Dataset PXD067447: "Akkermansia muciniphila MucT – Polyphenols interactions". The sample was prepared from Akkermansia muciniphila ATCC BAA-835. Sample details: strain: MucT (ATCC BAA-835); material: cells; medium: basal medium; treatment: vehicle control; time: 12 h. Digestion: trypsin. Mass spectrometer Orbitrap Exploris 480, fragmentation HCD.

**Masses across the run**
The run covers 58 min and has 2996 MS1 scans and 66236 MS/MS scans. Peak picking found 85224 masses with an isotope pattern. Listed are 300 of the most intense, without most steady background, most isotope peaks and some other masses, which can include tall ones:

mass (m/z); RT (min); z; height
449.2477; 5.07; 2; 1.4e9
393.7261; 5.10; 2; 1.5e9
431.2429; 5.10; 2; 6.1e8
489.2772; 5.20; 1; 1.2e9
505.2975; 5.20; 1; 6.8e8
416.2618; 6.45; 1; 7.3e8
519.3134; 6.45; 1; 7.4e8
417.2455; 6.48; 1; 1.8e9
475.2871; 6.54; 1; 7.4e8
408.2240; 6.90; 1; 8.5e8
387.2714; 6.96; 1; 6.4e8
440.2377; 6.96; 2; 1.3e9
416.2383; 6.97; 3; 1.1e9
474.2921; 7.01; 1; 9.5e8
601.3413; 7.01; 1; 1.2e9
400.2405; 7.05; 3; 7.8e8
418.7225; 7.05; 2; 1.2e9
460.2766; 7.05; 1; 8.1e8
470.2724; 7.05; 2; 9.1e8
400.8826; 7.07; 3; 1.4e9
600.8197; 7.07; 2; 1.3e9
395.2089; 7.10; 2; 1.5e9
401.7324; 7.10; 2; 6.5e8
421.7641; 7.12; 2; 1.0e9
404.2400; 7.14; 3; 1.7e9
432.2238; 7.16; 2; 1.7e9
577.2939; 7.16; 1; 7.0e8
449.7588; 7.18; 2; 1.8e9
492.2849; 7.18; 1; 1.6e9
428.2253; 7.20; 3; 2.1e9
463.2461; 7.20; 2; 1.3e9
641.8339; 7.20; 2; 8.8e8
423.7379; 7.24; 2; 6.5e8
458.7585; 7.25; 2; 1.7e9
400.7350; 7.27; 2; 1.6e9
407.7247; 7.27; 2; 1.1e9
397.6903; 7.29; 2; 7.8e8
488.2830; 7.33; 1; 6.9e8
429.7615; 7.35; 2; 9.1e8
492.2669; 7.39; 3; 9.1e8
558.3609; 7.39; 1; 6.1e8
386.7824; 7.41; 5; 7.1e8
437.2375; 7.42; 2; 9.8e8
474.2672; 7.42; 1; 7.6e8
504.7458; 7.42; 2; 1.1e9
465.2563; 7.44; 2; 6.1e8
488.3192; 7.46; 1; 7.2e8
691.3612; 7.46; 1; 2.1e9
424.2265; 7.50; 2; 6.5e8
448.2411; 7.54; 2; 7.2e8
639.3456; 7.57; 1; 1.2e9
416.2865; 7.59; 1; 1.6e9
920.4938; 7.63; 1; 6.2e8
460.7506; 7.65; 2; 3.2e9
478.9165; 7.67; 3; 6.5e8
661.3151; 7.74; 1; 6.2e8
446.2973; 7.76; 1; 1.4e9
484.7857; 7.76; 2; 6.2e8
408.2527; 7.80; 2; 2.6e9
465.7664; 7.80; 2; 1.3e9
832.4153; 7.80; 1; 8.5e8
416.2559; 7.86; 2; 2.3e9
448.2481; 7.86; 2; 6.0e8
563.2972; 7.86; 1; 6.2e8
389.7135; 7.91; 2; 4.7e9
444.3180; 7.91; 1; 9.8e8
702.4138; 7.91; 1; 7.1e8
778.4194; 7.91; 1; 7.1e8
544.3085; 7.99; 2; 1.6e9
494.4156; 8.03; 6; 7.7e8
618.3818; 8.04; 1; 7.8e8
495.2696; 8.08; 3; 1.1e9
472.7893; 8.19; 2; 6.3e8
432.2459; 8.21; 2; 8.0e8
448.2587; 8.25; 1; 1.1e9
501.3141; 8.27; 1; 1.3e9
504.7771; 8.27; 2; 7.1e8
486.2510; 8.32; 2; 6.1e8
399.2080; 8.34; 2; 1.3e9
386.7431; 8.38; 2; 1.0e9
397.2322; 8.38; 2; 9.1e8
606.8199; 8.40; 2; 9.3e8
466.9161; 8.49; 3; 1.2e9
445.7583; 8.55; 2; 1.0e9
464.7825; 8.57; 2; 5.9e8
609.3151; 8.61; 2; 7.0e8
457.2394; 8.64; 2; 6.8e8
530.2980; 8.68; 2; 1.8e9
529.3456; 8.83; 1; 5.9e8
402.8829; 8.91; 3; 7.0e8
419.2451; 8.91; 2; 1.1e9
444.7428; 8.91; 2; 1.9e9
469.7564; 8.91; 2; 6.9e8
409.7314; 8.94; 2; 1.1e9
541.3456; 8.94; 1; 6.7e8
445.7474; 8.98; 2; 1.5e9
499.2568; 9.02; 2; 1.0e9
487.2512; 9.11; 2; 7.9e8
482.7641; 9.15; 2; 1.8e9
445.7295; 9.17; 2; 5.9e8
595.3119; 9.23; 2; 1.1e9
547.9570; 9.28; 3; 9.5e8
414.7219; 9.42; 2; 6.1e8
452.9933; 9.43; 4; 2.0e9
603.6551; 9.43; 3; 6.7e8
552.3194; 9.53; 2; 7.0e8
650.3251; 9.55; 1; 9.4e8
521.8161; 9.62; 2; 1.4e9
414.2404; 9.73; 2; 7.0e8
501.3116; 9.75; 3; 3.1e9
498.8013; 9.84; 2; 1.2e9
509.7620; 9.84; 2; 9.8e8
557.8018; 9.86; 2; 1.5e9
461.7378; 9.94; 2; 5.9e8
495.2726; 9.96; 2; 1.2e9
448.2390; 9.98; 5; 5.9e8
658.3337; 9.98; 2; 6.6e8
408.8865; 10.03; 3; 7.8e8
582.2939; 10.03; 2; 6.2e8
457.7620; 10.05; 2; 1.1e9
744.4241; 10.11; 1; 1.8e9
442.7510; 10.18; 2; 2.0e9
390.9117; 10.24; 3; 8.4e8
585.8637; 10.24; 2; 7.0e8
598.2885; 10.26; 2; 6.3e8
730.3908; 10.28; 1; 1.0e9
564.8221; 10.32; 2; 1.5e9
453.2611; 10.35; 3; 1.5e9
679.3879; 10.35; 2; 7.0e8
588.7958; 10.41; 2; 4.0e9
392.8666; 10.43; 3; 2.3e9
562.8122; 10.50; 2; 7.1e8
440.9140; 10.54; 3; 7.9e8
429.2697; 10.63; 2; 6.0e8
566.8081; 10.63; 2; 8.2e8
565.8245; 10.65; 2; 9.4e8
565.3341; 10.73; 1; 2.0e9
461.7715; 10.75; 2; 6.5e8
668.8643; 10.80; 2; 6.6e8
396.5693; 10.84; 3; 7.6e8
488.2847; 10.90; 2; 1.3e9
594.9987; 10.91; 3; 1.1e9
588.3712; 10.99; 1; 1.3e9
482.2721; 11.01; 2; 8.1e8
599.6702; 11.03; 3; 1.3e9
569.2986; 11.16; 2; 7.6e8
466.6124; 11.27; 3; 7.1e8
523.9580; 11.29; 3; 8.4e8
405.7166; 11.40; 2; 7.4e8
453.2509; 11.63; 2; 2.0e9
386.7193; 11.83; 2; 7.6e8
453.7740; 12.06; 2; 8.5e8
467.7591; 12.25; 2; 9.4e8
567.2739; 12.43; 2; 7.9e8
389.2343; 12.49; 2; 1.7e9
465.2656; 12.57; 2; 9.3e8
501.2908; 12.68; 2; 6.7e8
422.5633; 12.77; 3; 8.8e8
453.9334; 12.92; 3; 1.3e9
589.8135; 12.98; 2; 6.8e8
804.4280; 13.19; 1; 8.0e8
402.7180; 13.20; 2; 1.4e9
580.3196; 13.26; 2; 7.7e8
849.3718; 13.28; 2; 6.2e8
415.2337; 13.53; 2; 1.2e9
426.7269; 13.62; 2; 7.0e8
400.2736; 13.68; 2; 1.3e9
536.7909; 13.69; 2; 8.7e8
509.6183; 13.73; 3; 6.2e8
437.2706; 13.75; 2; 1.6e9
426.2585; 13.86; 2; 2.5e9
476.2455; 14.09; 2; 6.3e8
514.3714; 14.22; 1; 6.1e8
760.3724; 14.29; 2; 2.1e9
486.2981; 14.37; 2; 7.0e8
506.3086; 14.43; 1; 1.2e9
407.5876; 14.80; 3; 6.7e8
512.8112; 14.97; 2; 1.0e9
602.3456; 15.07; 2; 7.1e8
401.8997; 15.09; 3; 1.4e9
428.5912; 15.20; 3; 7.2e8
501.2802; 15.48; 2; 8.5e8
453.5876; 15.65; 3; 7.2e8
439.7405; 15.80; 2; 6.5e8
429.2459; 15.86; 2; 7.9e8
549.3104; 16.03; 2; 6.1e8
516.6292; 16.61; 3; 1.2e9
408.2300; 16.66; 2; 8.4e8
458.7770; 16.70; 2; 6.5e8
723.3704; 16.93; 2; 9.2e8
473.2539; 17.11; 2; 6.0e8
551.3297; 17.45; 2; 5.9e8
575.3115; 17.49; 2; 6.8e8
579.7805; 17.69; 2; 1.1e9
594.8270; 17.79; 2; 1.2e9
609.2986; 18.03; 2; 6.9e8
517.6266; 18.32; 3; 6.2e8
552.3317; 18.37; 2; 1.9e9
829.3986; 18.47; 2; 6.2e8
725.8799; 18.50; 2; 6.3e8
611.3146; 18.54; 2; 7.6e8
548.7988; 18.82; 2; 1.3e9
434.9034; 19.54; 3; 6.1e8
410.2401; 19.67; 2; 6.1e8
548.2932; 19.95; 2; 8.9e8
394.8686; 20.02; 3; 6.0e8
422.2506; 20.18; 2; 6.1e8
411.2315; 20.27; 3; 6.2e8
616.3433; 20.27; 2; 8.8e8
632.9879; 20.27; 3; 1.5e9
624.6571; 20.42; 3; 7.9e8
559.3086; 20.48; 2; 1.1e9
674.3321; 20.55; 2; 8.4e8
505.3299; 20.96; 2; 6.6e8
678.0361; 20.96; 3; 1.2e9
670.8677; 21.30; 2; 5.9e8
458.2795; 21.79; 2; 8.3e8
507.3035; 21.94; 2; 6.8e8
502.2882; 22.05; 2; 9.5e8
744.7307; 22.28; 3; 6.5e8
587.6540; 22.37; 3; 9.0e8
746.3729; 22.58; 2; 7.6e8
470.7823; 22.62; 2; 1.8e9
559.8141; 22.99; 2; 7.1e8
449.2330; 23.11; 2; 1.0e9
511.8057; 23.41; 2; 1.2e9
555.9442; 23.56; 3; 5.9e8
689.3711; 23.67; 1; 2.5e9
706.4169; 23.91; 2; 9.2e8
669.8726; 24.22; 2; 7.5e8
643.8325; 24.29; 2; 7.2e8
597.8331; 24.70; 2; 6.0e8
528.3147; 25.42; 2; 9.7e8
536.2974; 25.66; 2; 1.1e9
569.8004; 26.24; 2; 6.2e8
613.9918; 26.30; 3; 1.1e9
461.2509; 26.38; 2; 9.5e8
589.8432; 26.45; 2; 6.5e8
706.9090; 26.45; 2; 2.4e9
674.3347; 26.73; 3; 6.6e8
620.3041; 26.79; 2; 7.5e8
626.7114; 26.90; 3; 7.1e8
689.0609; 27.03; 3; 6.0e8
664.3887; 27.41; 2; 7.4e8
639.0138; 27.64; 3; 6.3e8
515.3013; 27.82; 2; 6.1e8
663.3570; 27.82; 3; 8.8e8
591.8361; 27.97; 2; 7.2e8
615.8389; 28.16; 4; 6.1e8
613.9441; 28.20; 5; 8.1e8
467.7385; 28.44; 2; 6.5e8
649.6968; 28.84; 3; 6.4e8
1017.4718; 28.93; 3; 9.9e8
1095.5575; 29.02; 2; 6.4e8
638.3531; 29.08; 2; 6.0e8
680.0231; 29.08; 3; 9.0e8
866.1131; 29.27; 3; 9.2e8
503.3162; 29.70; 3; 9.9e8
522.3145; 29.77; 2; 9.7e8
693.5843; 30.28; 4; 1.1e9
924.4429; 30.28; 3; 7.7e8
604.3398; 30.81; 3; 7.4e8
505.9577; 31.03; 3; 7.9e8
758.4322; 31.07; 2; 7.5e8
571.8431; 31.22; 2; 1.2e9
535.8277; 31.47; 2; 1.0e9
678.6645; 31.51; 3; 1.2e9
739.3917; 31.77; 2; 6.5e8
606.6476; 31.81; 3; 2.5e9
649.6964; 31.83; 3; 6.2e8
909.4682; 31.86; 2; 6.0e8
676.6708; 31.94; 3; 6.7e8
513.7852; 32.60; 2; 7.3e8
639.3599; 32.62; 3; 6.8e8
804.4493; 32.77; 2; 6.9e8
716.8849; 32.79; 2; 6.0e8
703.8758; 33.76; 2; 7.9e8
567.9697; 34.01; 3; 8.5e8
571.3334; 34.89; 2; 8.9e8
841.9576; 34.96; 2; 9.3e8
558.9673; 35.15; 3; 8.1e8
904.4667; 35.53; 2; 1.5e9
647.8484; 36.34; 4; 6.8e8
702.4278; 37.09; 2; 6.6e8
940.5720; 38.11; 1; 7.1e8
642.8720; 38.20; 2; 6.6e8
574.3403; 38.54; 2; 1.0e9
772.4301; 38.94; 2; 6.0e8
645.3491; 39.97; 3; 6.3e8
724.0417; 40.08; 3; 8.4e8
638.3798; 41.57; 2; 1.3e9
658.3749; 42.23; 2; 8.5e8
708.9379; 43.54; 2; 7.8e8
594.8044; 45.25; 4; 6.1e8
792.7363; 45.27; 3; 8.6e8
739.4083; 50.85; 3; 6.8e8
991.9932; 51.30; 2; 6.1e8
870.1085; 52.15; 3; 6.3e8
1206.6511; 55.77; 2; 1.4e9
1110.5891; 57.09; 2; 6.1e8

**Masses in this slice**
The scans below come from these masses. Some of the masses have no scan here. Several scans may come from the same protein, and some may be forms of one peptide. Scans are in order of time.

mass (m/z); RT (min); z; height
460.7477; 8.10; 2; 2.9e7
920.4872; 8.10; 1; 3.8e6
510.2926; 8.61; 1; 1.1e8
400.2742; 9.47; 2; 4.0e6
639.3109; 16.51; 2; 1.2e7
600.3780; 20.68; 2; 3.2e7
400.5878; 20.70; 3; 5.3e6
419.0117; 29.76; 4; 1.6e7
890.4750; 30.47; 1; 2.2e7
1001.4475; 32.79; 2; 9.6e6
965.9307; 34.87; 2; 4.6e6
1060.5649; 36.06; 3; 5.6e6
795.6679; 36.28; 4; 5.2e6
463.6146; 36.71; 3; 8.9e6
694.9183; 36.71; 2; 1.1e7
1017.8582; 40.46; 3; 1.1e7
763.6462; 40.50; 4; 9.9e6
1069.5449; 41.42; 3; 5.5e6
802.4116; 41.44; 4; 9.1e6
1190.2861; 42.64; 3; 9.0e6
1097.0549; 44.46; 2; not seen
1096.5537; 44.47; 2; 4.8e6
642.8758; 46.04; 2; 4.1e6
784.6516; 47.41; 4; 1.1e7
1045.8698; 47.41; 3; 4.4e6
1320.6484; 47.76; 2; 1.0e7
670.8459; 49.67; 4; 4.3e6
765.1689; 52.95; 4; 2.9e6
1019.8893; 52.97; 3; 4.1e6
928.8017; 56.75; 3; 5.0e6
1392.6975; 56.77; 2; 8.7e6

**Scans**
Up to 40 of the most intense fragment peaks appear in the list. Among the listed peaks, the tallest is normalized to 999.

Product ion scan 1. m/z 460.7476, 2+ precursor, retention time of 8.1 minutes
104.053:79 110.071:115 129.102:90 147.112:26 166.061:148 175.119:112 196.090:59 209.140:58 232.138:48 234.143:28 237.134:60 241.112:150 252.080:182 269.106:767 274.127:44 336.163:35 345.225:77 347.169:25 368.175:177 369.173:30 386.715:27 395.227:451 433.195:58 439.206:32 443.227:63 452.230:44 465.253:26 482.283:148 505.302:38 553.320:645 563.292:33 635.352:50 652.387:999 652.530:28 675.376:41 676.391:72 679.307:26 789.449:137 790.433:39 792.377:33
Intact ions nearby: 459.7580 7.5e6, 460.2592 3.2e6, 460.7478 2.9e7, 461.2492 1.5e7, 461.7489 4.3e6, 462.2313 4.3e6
Labelled peaks:
y6+: 652.39
b2+: 269.11
y5+: 553.32
y7++: 395.23
b3+: 368.18
a2+: 241.11
y4+: 482.28
y7+: 789.45
imm H: 110.07
y1+: 175.12
imm M: 104.05
y3+: 345.23
internal-HV: 237.13
internal-HV-CO: 209.14
p-NH3++: 452.23
y7-NH3++: 386.72
y4-NH3+: 465.25
Putative IDs:
1. MHVAHGLR	confident

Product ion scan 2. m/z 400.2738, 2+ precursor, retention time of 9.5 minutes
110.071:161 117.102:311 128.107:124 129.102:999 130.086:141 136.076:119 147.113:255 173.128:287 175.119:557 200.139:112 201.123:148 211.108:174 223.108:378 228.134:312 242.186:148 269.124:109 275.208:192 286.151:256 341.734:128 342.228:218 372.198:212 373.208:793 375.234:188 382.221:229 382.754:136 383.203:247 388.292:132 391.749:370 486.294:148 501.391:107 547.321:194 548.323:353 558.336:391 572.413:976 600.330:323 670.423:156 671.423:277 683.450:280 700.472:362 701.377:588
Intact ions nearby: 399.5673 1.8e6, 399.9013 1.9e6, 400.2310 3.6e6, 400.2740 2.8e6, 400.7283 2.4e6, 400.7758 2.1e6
Labelled peaks:
y1-H2O+: 129.10
y5+: 572.41
y6+: 700.47
b2+: 228.13
y6-NH3+: 683.45
y1+: 147.11
y6-NH3++: 342.23
y2+: 275.21
b2-NH3+: 211.11
y1-NH3+: 130.09
y3+: 388.29
a2+: 200.14
Putative IDs:
1. VQALLKK	confident

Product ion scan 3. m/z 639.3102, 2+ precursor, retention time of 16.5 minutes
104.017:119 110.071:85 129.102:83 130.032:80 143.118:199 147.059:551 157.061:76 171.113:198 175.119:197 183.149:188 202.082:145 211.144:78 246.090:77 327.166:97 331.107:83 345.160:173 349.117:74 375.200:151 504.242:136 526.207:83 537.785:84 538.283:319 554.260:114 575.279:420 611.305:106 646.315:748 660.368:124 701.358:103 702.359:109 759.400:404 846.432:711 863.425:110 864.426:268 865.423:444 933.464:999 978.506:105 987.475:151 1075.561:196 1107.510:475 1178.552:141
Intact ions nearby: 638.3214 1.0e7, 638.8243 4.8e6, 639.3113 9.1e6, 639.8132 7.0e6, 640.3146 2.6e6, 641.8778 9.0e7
Labelled peaks:
y9+: 933.46
y6+: 646.32
y8+: 846.43
y10+: 1107.51
y5+: 575.28
y7+: 759.40
a2+: 143.12
b2+: 171.11
y1+: 175.12
b3+: 345.16
y3+: 375.20
y11+: 1178.55
y4+: 504.24
y10++: 554.26
internal-C(pam)SS-H2O: 331.11
internal-AC(pam): 246.09
internal-C(pam)SS: 349.12
Putative IDs:
1. VAC(pam)SSLAAEAER	probable

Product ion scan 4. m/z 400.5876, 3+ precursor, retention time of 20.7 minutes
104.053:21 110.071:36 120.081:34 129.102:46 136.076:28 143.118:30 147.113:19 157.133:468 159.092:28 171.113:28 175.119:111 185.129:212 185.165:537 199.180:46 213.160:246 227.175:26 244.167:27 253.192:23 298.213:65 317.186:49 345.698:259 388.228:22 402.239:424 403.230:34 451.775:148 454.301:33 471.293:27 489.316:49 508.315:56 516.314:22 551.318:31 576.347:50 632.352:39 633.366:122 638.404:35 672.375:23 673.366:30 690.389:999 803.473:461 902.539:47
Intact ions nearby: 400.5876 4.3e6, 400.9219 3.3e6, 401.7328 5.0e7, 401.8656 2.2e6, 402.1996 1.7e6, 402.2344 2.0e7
Labelled peaks:
y7+: 690.39
internal-IV-CO: 185.17
a2+: 157.13
y8+: 803.47
y8++: 402.24
y7++: 345.70
internal-IV: 213.16
b2+: 185.13
y9++: 451.78
y6+: 633.37
y1+: 175.12
b3+: 298.21
y10++: 508.32
y5+: 576.35
y6++: 317.19
y4+: 489.32
y9+: 902.54
internal-LI-CO: 199.18
y7-NH3+: 673.37
internal-IG-CO: 143.12
internal-IG: 171.11
internal-LI: 227.18
y7-H2O+: 672.38
Putative IDs:
1. ALIVIGGSSVKR	confident

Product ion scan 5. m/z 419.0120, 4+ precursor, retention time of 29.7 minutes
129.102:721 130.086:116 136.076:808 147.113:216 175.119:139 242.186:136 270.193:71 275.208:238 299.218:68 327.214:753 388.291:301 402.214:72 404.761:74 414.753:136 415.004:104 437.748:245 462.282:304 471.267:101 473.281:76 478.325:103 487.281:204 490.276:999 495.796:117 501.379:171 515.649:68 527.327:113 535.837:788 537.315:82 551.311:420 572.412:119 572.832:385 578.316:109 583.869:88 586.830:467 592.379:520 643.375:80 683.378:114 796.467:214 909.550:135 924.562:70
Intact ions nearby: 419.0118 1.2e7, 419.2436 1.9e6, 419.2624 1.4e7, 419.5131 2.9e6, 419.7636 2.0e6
Relative to scan 2, the neutral mass is about 873.49 Da heavier. Recurring here: scan 2's y1+, y2+, y3+ and y5+.
Labelled peaks:
b4+: 490.28
imm Y: 136.08
y9++: 535.84
b3+: 327.21
y1-H2O+: 129.10
y10++: 592.38
b10++: 586.83
b9++: 551.31
a4+: 462.28
y3+: 388.29
b7++: 437.75
y2+: 275.21
y1+: 147.11
b8++: 487.28
y4+: 501.38
p-NH3++++: 414.75
internal-LK: 242.19
y5+: 572.41
y1-NH3+: 130.09
y9-NH3++: 527.33
b10-NH3++: 578.32
p-NH3++++ iso1: 415.00
y8++: 478.33
y10-NH3++: 583.87
b11++: 643.38
b2+: 270.19
a3+: 299.22
Putative IDs:
1. RLGYLDRVQALLKK	confident

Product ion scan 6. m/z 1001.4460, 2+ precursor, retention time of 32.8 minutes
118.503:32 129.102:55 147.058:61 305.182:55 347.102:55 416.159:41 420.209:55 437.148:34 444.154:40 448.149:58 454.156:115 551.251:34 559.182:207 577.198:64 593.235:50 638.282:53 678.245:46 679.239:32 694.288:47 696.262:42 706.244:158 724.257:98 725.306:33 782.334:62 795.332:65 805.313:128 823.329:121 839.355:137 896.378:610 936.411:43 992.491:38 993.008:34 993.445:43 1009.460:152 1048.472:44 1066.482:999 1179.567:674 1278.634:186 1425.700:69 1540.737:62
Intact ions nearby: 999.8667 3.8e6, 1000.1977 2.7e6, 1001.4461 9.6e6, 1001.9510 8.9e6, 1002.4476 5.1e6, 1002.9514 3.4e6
Labelled peaks:
y12+: 1066.48
y13+: 1179.57
y10+: 896.38
b5-H2O+: 559.18
y14+: 1278.63
b6-H2O+: 706.24
y11+: 1009.46
y9+: 839.36
b7-H2O+: 805.31
b7+: 823.33
b6+: 724.26
y15+: 1425.70
a7+: 795.33
b5+: 577.20
y8+: 782.33
y16+: 1540.74
internal-TGC(pam)D: 448.15
y3+: 305.18
internal-GC(pam)D: 347.10
y4+: 420.21
y1-H2O+: 129.10
y6+: 638.28
y12-H2O+: 1048.47
b8+: 936.41
a6+: 696.26
b4-H2O+: 444.15
internal-C(pam)DF: 437.15
y5+: 551.25
y7+: 725.31
Putative IDs:
1. ETGC(pam)DFVIGLGGGSSMDSAK	likely

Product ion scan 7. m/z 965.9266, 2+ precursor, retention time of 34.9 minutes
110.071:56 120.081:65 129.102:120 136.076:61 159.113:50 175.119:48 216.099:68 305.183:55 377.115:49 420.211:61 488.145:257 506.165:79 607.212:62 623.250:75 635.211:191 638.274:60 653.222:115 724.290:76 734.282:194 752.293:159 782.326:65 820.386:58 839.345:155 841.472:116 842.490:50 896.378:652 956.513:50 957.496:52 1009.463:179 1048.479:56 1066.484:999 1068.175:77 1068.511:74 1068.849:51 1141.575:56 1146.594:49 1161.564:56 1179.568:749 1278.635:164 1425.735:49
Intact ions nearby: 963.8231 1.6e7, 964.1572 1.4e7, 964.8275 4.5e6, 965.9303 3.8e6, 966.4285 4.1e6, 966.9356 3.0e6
Labelled peaks:
y12+: 1066.48
y13+: 1179.57
y10+: 896.38
b5-H2O+: 488.15
b7-H2O+: 734.28
b6-H2O+: 635.21
y11+: 1009.46
y14+: 1278.64
b7+: 752.29
y1-H2O+: 129.10
b6+: 653.22
y8+: 782.33
imm F: 120.08
y4+: 420.21
y6+: 638.27
y13-H2O+: 1161.56
y12-H2O+: 1048.48
y3+: 305.18
internal-TGCD: 377.12
Putative IDs:
1. ETGCDFVIGLGGGSSMDSAK	confident

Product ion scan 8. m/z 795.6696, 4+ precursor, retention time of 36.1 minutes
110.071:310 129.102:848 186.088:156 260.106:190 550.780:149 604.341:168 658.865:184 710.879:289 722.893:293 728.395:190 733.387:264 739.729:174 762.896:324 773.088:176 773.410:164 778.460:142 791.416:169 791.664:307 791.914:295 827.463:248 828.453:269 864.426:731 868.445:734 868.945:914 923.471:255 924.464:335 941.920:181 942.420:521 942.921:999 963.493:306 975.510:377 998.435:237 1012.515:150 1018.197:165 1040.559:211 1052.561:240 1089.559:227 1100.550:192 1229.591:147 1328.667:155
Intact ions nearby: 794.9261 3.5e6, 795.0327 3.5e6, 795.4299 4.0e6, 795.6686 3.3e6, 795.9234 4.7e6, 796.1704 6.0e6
Labelled peaks:
y16++ iso1: 868.95
y16++: 868.45
y8+: 864.43
y14++: 762.90
imm H: 110.07
p-NH3++++ iso1: 791.66
y9+: 963.49
p-NH3++++ iso2: 791.91
b13++: 722.89
y7+: 733.39
y17-H2O++: 923.47
b8+: 827.46
b10+: 1089.56
b19++: 1040.56
y10+: 1100.55
b7+: 728.40
b12++: 658.87
b20+++: 739.73
p-NH3++++: 791.42
y6+: 604.34
internal-QG: 186.09
y12+: 1328.67
y10++: 550.78
y11+: 1229.59
Putative IDs:
1. KQGVESVVFDKVQPNPVVEHVMEASSLAR	probable

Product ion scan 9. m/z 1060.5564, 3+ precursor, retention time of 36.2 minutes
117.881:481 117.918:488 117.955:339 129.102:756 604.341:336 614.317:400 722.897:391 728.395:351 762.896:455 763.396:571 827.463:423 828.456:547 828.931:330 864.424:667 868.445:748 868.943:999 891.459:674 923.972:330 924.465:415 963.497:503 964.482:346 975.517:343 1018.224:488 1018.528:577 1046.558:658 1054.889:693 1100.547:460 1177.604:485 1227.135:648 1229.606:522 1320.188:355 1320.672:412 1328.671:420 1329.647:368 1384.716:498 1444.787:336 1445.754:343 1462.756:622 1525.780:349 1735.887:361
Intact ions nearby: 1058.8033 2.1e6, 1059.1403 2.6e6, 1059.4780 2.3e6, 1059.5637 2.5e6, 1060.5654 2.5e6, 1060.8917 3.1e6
Same neutral mass as scan 8, at another charge and at about the same time. The peaks in common include that scan's y6+, y8+, y9+, y10+, y11+, y12+, y14++ and y16++.
Labelled peaks:
y16++ iso1: 868.94
y16++: 868.45
p-NH3+++: 1054.89
y8+: 864.42
y14++ iso1: 763.40
b15++: 828.46
y11+: 1229.61
y9+: 963.50
y10+: 1100.55
y14++: 762.90
b8+: 827.46
y12+: 1328.67
b13++: 722.90
y16+: 1735.89
b7+: 728.40
b13+: 1444.79
y6+: 604.34
y17-NH3++: 923.97
Putative IDs:
1. KQGVESVVFDKVQPNPVVEHVMEASSLAR	probable

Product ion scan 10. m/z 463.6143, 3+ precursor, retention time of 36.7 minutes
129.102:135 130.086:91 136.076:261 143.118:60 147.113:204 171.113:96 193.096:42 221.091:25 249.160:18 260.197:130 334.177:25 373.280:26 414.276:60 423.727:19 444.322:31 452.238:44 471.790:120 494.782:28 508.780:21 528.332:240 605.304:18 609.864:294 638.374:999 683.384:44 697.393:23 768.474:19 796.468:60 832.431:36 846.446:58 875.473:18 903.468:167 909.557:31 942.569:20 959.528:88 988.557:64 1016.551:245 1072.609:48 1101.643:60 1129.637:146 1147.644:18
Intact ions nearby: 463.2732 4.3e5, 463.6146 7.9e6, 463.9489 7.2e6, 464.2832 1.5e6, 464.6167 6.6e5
Labelled peaks:
y11++: 638.37
y10++: 609.86
imm Y: 136.08
b9+: 1016.55
y9++: 528.33
y1+: 147.11
b10+: 1129.64
y1-H2O+: 129.10
y2+: 260.20
y8++: 471.79
b2+: 171.11
y1-NH3+: 130.09
a9+: 988.56
y7++: 414.28
a10+: 1101.64
a2+: 143.12
internal-GY-CO: 193.10
y4+: 444.32
y3+: 373.28
internal-GY: 221.09
b3+: 334.18
b9++: 508.78
y8+: 942.57
Putative IDs:
1. LGYLDRVQALLK	confident

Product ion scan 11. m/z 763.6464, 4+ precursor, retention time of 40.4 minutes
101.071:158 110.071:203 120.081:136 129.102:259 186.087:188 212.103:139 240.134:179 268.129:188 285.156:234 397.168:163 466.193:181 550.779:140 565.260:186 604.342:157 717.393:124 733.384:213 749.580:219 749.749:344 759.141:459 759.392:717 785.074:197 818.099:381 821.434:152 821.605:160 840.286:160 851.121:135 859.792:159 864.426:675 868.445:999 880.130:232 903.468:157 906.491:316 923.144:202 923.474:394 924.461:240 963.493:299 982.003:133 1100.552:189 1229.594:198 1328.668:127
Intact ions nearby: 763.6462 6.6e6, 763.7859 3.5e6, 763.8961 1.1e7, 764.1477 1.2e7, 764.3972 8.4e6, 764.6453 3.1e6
Relative to scan 9, this peptide measures about 128.09 Da lighter. Recurring here: that scan's y6+, y8+, y9+, y10+, y11+, y12+ and y16++.
Labelled peaks:
y16++: 868.45
p-NH3++++: 759.39
y8+: 864.43
p-H2O++++: 759.14
y17-H2O++: 923.47
y22+++: 818.10
y9+: 963.49
b3+: 285.16
y24+++: 880.13
y7+: 733.38
imm H: 110.07
y25+++: 923.14
y11+: 1229.59
y21+++: 785.07
y10+: 1100.55
b3-NH3+: 268.13
b2+: 186.09
b4-NH3+: 397.17
a1+: 101.07
y6+: 604.34
b17-NH3++: 903.47
y10++: 550.78
internal-PN: 212.10
imm F: 120.08
y23+++: 851.12
y18++: 982.00
y12+: 1328.67
Putative IDs:
1. QGVESVVFDKVQPNPVVEHVMEASSLAR	confident

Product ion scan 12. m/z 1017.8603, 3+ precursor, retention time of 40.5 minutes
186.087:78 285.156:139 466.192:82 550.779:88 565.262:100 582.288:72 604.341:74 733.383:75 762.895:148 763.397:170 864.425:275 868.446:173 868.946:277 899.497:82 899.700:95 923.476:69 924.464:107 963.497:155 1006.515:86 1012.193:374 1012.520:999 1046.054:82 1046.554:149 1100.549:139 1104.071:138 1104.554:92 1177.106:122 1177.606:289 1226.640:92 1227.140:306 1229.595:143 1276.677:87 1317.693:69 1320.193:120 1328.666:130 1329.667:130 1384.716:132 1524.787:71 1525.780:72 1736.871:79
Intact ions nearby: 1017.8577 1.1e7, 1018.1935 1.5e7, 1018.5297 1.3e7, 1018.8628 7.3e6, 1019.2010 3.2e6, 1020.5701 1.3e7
The same neutral mass as scan 11, at another charge and at about the same time. The peaks in common include that scan's y7+, y8+, y9+, y10+, y10++, y11+, y12+ and y16++.
Labelled peaks:
p-NH3+++ iso1: 1012.52
p-NH3+++: 1012.19
y21++ iso1: 1177.61
y16++ iso1: 868.95
y8+: 864.43
y16++: 868.45
y14++ iso1: 763.40
y9+: 963.50
y19++ iso1: 1046.55
y14++: 762.90
y11+: 1229.60
b3+: 285.16
y10+: 1100.55
y12+: 1328.67
y12+ iso1: 1329.67
y21++: 1177.11
y22++: 1226.64
y10++: 550.78
y19++: 1046.05
b2+: 186.09
y7+: 733.38
y6+: 604.34
y14+ iso1: 1525.78
b6-H2O+: 582.29
y14+: 1524.79
y17-H2O++: 923.48
Putative IDs:
1. QGVESVVFDKVQPNPVVEHVMEASSLAR	confident

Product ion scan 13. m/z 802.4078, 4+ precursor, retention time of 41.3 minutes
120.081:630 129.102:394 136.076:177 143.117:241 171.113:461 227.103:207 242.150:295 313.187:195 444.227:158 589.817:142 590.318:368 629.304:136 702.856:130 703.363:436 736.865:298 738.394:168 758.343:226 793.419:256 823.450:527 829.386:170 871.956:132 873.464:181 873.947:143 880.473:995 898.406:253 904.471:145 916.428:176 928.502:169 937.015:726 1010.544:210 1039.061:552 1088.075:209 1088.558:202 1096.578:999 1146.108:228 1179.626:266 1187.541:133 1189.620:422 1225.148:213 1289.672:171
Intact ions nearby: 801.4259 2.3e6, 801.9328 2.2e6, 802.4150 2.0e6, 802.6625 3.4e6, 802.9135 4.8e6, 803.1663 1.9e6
Labelled peaks:
y20++: 1096.58
y16++: 880.47
y17++: 937.02
imm F: 120.08
y19++: 1039.06
y15++: 823.45
b2+: 171.11
y22++: 1189.62
y1-H2O+: 129.10
b3+: 242.15
y22+++: 793.42
b10-H2O+: 898.41
a2+: 143.12
y21++: 1146.11
b8+: 758.34
y23++: 1225.15
y18++: 1010.54
y20-NH3++: 1088.08
b4+: 313.19
b10+: 916.43
y24++: 1289.67
b9+: 829.39
y17-NH3++: 928.50
y13++: 738.39
b5+: 444.23
b7+: 629.30
b13+: 1187.54
y16-NH3++: 871.96
Putative IDs:
1. VAAAMGQEASVDGFLNGLNSLKEAC(pam)GVDKLK	possible

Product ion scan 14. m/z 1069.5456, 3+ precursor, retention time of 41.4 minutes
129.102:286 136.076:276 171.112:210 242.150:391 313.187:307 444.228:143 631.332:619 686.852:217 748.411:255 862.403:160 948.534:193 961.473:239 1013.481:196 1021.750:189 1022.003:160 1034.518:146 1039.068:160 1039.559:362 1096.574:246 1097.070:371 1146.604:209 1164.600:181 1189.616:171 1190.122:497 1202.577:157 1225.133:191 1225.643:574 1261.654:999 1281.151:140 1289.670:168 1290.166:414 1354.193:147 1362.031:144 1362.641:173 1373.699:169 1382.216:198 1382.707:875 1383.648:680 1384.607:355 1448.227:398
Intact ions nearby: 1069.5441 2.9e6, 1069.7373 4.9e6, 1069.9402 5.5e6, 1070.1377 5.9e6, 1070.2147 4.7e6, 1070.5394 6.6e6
Labelled peaks:
y24++ iso1: 1290.17
b3+: 242.15
y20++ iso1: 1097.07
b4+: 313.19
y1-H2O+: 129.10
y20++: 1096.57
b2+: 171.11
y26++: 1382.22
y23++: 1225.13
y22++: 1189.62
y26-NH3++: 1373.70
y24++: 1289.67
y19++: 1039.07
b5+: 444.23
y24-NH3++: 1281.15
Putative IDs:
1. VAAAMGQEASVDGFLNGLNSLKEAC(pam)GVDKLK	unlikely

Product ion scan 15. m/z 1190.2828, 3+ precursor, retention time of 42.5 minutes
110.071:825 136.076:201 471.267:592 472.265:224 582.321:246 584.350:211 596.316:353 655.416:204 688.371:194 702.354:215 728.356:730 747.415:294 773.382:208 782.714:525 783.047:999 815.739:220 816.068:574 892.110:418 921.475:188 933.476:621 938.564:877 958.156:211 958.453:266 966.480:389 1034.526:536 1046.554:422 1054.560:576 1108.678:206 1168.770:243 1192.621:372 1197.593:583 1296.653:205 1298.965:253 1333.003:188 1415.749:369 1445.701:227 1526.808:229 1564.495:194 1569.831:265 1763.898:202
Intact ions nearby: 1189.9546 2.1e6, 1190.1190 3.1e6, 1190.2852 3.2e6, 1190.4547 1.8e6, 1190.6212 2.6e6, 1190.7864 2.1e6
Labelled peaks: no ion series assigned
Putative IDs: no reliable match

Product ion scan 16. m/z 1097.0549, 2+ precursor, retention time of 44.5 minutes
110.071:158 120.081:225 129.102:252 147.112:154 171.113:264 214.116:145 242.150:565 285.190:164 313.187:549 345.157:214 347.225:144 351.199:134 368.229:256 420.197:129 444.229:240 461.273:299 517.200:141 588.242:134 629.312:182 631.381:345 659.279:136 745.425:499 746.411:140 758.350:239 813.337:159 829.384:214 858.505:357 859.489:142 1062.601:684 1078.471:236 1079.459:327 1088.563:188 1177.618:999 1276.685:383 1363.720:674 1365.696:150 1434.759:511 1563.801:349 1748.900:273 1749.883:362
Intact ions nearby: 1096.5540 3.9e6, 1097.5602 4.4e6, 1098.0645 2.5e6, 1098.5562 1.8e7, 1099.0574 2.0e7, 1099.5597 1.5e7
Labelled peaks:
y11+: 1177.62
y10+: 1062.60
y13+: 1363.72
b3+: 242.15
b4+: 313.19
y14+: 1434.76
y7+: 745.43
y12+: 1276.69
y8+: 858.51
y15+: 1563.80
y6+: 631.38
y4+: 461.27
y17+: 1748.90
b2+: 171.11
y1-H2O+: 129.10
b5+: 444.23
b8+: 758.35
imm F: 120.08
internal-AAAM: 345.16
b9+: 829.38
b7+: 629.31
a4+: 285.19
y1+: 147.11
y3+: 347.23
Putative IDs:
1. VAAAMGQEASVDGFLNGLNSLK picked at isotope +1	probable

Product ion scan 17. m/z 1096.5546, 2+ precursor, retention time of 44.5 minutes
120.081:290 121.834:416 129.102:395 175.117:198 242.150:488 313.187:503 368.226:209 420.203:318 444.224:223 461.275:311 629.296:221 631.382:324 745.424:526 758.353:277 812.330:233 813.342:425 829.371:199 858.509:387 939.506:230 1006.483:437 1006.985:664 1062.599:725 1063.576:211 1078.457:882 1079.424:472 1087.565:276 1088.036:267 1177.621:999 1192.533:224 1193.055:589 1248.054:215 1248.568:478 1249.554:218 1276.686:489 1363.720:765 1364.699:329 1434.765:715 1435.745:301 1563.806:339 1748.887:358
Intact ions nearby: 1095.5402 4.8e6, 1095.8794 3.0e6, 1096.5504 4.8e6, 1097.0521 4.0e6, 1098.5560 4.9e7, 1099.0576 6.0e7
Labelled peaks:
y11+: 1177.62
y13+: 1363.72
y10+: 1062.60
y14+: 1434.77
y7+: 745.42
b4+: 313.19
y12+: 1276.69
b3+: 242.15
y1-H2O+: 129.10
y8+: 858.51
y17+: 1748.89
y15+: 1563.81
y6+: 631.38
y4+: 461.28
imm F: 120.08
b8+: 758.35
p-H2O++: 1087.57
p-NH3++: 1088.04
b5+: 444.22
Putative IDs:
1. VAAAMGQEASVDGFLNGLNSLK	confident

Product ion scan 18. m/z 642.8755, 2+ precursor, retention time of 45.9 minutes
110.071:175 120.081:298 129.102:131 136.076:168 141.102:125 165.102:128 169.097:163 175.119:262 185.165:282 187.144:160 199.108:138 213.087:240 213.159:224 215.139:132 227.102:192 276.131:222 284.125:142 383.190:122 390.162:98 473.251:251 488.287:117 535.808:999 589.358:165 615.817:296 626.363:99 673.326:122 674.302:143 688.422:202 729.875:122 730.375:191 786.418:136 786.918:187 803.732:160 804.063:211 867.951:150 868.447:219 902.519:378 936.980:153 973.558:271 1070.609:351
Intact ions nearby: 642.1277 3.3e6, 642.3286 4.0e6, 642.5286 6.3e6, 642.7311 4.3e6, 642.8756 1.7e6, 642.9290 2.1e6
Labelled peaks:
y10++: 535.81
y8+: 902.52
y10+: 1070.61
y9+: 973.56
y6+: 688.42
y5+: 589.36
a2+: 187.14
internal-PAD: 284.13
b2+: 215.14
y1-H2O+: 129.10
internal-PADV: 383.19
Putative IDs:
1. LTPADVVSILEK	probable

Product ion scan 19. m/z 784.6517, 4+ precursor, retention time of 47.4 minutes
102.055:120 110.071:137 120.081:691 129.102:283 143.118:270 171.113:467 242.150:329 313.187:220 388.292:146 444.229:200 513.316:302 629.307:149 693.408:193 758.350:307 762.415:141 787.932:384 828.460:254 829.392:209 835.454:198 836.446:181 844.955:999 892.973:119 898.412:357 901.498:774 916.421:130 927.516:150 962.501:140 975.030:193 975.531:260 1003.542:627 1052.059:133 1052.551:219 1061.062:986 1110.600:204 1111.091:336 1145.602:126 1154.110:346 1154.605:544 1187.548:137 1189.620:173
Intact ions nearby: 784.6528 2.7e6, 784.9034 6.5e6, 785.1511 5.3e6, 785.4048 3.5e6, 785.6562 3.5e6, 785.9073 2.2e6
Against scan 17, the neutral mass is about 943.48 Da heavier. Recurring here: scan 17's b3+, b4+, b5+ and b8+.
Labelled peaks:
y16++: 844.96
y20++: 1061.06
y17++: 901.50
imm F: 120.08
y19++: 1003.54
y22++ iso1: 1154.61
b2+: 171.11
y15++: 787.93
b10-H2O+: 898.41
y22++: 1154.11
b3+: 242.15
b8+: 758.35
y1-H2O+: 129.10
a2+: 143.12
y18++ iso1: 975.53
b4+: 313.19
y20-NH3++: 1052.55
b9+: 829.39
y21++: 1110.60
b5+: 444.23
y18++: 975.03
y23++: 1189.62
b7+: 629.31
y3+: 388.29
y7+: 762.42
y9+: 962.50
b13+: 1187.55
y20-H2O++: 1052.06
b10+: 916.42
y22-NH3++: 1145.60
imm E: 102.06
y17-NH3++: 892.97
Putative IDs:
1. VAAAMGQEASVDGFLNGLNSLKEACGVDKLK	confident

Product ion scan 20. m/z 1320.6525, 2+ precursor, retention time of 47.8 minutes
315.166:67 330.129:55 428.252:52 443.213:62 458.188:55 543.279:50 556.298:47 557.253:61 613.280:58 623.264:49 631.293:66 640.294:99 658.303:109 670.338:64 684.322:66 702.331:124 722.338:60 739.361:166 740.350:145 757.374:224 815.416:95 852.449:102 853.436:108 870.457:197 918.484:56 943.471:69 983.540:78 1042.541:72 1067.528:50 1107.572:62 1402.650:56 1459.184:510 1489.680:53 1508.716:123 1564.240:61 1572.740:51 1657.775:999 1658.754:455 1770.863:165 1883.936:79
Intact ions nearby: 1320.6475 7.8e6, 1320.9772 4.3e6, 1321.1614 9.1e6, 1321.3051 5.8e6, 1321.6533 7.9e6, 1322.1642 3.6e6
Labelled peaks:
y15+: 1657.78
b7+: 757.37
b8+: 870.46
b7-H2O+: 739.36
y16+: 1770.86
b7-NH3+: 740.35
b6+: 658.30
b8-NH3+: 853.44
b8-H2O+: 852.45
b6-H2O+: 640.29
y17+: 1883.94
b9+: 983.54
b3+: 315.17
internal-LDDV: 443.21
y12+: 1402.65
internal-DDV: 330.13
internal-NLDD: 458.19
y13+: 1489.68
b4+: 428.25
y9+: 1067.53
b5+: 543.28
Putative IDs:
1. SLNLDDVIIPASGYDEEFSSSLIR	probable

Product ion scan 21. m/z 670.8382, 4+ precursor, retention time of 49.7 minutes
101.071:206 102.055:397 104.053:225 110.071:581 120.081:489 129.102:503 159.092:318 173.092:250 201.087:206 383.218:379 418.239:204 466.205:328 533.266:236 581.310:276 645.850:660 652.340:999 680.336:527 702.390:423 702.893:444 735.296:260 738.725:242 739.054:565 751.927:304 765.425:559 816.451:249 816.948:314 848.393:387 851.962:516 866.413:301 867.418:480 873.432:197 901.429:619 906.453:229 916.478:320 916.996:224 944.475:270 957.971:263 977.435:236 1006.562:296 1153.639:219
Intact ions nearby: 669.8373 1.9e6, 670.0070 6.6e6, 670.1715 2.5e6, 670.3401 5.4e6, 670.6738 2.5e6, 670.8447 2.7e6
Labelled peaks:
y5+: 652.34
y11++: 645.85
b17++: 901.43
imm H: 110.07
y20+++ iso1: 739.05
y6+: 765.43
y15++: 851.96
y1-H2O+: 129.10
imm F: 120.08
y12++ iso1: 702.89
y12++: 702.39
imm E: 102.06
b8+: 848.39
y6++: 383.22
b4+: 466.21
y16++: 916.48
y14++ iso1: 816.95
y13++: 751.93
y9+: 1006.56
y4+: 581.31
b18++: 957.97
b7+: 735.30
a2+: 173.09
y14++: 816.45
y20+++: 738.73
b9+: 977.44
y10+: 1153.64
imm Q: 101.07
b2+: 201.09
Putative IDs:
1. AEQHPGDLEAEVLHFAGILADRYK picked at isotope +1	probable

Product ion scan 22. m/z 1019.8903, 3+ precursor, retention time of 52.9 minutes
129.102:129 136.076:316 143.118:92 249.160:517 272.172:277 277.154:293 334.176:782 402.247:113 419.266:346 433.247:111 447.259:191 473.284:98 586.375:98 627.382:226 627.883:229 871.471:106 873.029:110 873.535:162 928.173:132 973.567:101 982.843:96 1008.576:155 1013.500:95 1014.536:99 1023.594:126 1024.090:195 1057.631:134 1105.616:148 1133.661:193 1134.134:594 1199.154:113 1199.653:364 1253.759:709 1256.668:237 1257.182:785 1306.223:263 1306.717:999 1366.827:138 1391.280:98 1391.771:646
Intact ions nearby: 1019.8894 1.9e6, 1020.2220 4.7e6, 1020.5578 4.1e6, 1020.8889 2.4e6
Labelled peaks:
b3+: 334.18
y12+: 1253.76
a2+: 249.16
a4+: 419.27
imm Y: 136.08
b2+: 277.15
y23++: 1256.67
y12++ iso1: 627.88
y12++: 627.38
y19++ iso1: 1024.09
b4+: 447.26
y16++ iso1: 873.54
y10+: 1057.63
y19++: 1023.59
y22++: 1199.15
y4+: 402.25
internal-YGIV: 433.25
y16++: 873.03
y6+: 586.38
y5+: 473.28
Putative IDs:
1. LYGIVDMGYTAEHQLLPVTEKLLAGGLR	probable

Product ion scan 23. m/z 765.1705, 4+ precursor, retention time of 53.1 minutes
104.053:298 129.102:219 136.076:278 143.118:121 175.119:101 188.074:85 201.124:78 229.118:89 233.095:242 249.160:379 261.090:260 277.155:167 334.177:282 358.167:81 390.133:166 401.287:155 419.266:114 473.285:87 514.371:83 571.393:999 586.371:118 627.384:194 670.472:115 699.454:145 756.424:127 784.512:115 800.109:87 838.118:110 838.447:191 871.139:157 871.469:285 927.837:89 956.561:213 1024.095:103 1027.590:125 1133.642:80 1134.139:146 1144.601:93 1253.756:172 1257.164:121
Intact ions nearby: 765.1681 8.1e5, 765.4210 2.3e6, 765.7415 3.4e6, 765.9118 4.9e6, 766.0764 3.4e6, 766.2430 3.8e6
The same neutral mass as scan 22, in a different charge state and at about the same time. The peaks in common include that scan's b2+, b3+, y5+, y6+, y12+ and y12++.
Labelled peaks:
a2+: 249.16
imm M: 104.05
y24+++ iso1: 871.47
b3+: 334.18
imm Y: 136.08
y12++: 627.38
y23+++ iso1: 838.45
y12+: 1253.76
b2+: 277.16
y24+++: 871.14
y21++ iso1: 1134.14
y7+: 699.45
y6+: 586.37
y23+++: 838.12
y1+: 175.12
y26+++: 927.84
y5+: 473.29
y21++: 1133.64
Putative IDs:
1. LYGIVDMGYTAEHQLLPVTEKLLAGGLR	probable

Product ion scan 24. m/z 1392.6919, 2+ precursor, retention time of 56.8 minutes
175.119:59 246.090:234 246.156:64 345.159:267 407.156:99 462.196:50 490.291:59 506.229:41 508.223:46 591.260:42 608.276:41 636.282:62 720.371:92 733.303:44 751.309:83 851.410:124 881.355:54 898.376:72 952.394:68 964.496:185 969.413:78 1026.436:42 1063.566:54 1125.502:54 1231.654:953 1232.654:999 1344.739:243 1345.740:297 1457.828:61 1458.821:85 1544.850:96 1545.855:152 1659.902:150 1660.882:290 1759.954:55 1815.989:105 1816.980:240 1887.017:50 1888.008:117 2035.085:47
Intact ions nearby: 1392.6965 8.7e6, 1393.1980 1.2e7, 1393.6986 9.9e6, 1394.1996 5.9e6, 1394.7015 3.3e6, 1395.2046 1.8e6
Labelled peaks:
y11+ iso1: 1232.65
y11+: 1231.65
y12+ iso1: 1345.74
b3+: 345.16
y12+: 1344.74
b2+: 246.09
y8+: 964.50
y14+ iso1: 1545.86
y7+: 851.41
internal-YGAD: 407.16
y14+: 1544.85
y6+: 720.37
y13+ iso1: 1458.82
b7+: 751.31
b9+: 969.41
b8+: 898.38
b9-NH3+: 952.39
y2+: 246.16
b6+: 636.28
y13+: 1457.83
y1+: 175.12
b11+: 1125.50
b8-NH3+: 881.36
y9+: 1063.57
y18+: 1887.02
b4+: 508.22
b7-H2O+: 733.30
b10+: 1026.44
Putative IDs:
1. MNVYGADFAGVDSLLPAVLMTEMIAR	confident

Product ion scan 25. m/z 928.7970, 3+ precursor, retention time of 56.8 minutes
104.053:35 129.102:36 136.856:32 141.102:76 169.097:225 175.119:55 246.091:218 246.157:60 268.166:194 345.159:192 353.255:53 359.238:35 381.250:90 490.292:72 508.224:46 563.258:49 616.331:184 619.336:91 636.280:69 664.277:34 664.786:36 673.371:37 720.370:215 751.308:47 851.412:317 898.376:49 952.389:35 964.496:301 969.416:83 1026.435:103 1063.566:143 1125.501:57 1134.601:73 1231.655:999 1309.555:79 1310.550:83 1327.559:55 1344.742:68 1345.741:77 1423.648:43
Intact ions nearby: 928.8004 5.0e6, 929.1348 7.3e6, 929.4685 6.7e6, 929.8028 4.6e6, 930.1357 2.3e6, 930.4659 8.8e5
The same neutral mass as scan 24, at another charge and at about the same time. Shared peaks include that scan's y1+, y2+, y6+, y7+, y8+, y9+, y11+ and y12+.
Labelled peaks:
y11+: 1231.66
y7+: 851.41
y8+: 964.50
internal-PA: 169.10
b2+: 246.09
y6+: 720.37
internal-PAV: 268.17
b3+: 345.16
y11++: 616.33
y9+: 1063.57
b10+: 1026.44
internal-LPAV: 381.25
b13-H2O+ iso1: 1310.55
b9+: 969.42
b13-H2O+: 1309.56
y12+ iso1: 1345.74
internal-PA-CO: 141.10
y10+: 1134.60
b6+: 636.28
y12+: 1344.74
y2+: 246.16
b11+: 1125.50
b13+: 1327.56
y1+: 175.12
b8+: 898.38
b7+: 751.31
b4+: 508.22
imm M: 104.05
y3+: 359.24
b9-NH3+: 952.39
Putative IDs:
1. MNVYGADFAGVDSLLPAVLMTEMIAR	confident

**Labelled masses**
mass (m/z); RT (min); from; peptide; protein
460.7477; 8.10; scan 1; MHVAHGLR; Metal dependent phosphohydrolase (B2UQN4)
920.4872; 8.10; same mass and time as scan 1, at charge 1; MHVAHGLR; Metal dependent phosphohydrolase (B2UQN4)
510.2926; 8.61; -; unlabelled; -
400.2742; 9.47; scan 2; VQALLKK; Iron-containing alcohol dehydrogenase (B2UNK9)
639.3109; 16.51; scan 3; VAC(pam)SSLAAEAER; Metal dependent phosphohydrolase (B2UQN4)
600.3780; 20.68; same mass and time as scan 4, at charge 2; ALIVIGGSSVKR; Iron-containing alcohol dehydrogenase (B2UNK9)
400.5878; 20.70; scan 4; ALIVIGGSSVKR; Iron-containing alcohol dehydrogenase (B2UNK9)
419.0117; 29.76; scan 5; RLGYLDRVQALLKK; Iron-containing alcohol dehydrogenase (B2UNK9)
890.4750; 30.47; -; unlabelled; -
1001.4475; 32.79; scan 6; ETGC(pam)DFVIGLGGGSSMDSAK (uncertain); Iron-containing alcohol dehydrogenase (B2UNK9), if the peptide is right
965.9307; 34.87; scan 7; ETGCDFVIGLGGGSSMDSAK; Iron-containing alcohol dehydrogenase (B2UNK9)
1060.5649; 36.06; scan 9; KQGVESVVFDKVQPNPVVEHVMEASSLAR; Iron-containing alcohol dehydrogenase (B2UNK9)
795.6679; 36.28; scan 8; KQGVESVVFDKVQPNPVVEHVMEASSLAR; Iron-containing alcohol dehydrogenase (B2UNK9)
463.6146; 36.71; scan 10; LGYLDRVQALLK; Iron-containing alcohol dehydrogenase (B2UNK9)
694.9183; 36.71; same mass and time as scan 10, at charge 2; LGYLDRVQALLK; Iron-containing alcohol dehydrogenase (B2UNK9)
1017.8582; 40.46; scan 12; QGVESVVFDKVQPNPVVEHVMEASSLAR; Iron-containing alcohol dehydrogenase (B2UNK9)
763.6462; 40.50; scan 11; QGVESVVFDKVQPNPVVEHVMEASSLAR; Iron-containing alcohol dehydrogenase (B2UNK9)
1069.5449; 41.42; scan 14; VAAAMGQEASVDGFLNGLNSLKEAC(pam)GVDKLK (only a guess); Iron-containing alcohol dehydrogenase (B2UNK9), if the peptide is right
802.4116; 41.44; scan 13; VAAAMGQEASVDGFLNGLNSLKEAC(pam)GVDKLK (uncertain); Iron-containing alcohol dehydrogenase (B2UNK9), if the peptide is right
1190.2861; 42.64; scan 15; unlabelled; -
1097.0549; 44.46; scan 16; VAAAMGQEASVDGFLNGLNSLK picked at isotope +1; Iron-containing alcohol dehydrogenase (B2UNK9)
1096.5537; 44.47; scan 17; VAAAMGQEASVDGFLNGLNSLK; Iron-containing alcohol dehydrogenase (B2UNK9)
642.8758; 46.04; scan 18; LTPADVVSILEK; Iron-containing alcohol dehydrogenase (B2UNK9)
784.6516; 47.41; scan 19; VAAAMGQEASVDGFLNGLNSLKEACGVDKLK; Iron-containing alcohol dehydrogenase (B2UNK9)
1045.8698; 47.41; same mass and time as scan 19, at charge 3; VAAAMGQEASVDGFLNGLNSLKEACGVDKLK; Iron-containing alcohol dehydrogenase (B2UNK9)
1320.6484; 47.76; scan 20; SLNLDDVIIPASGYDEEFSSSLIR; Metal dependent phosphohydrolase (B2UQN4)
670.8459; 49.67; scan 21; AEQHPGDLEAEVLHFAGILADRYK picked at isotope +1; Metal dependent phosphohydrolase (B2UQN4)
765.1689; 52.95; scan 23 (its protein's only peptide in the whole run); LYGIVDMGYTAEHQLLPVTEKLLAGGLR; thiE (rests on one peptide)
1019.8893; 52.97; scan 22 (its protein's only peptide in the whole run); LYGIVDMGYTAEHQLLPVTEKLLAGGLR; thiE (rests on one peptide)
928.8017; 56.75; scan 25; MNVYGADFAGVDSLLPAVLMTEMIAR; Metal dependent phosphohydrolase (B2UQN4)
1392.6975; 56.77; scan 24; MNVYGADFAGVDSLLPAVLMTEMIAR; Metal dependent phosphohydrolase (B2UQN4)

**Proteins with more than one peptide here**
- Scans 1, 3, 20, 21, 24 and 25: 5 peptides of Metal dependent phosphohydrolase (Amuc_0937, B2UQN4). These scans cover residues 110-117, 247-258 and 268-341 of its 518 residues.
- Scans 2, 4, 5, 7, 8, 9, 10, 11, 12, 16, 17, 18 and 19: 10 peptides of Iron-containing alcohol dehydrogenase (Amuc_1911, B2UNK9). These scans cover residues 33-105, 309-339 and 372-383 of its 386 residues. Scans 6, 13 and 14 may belong here too.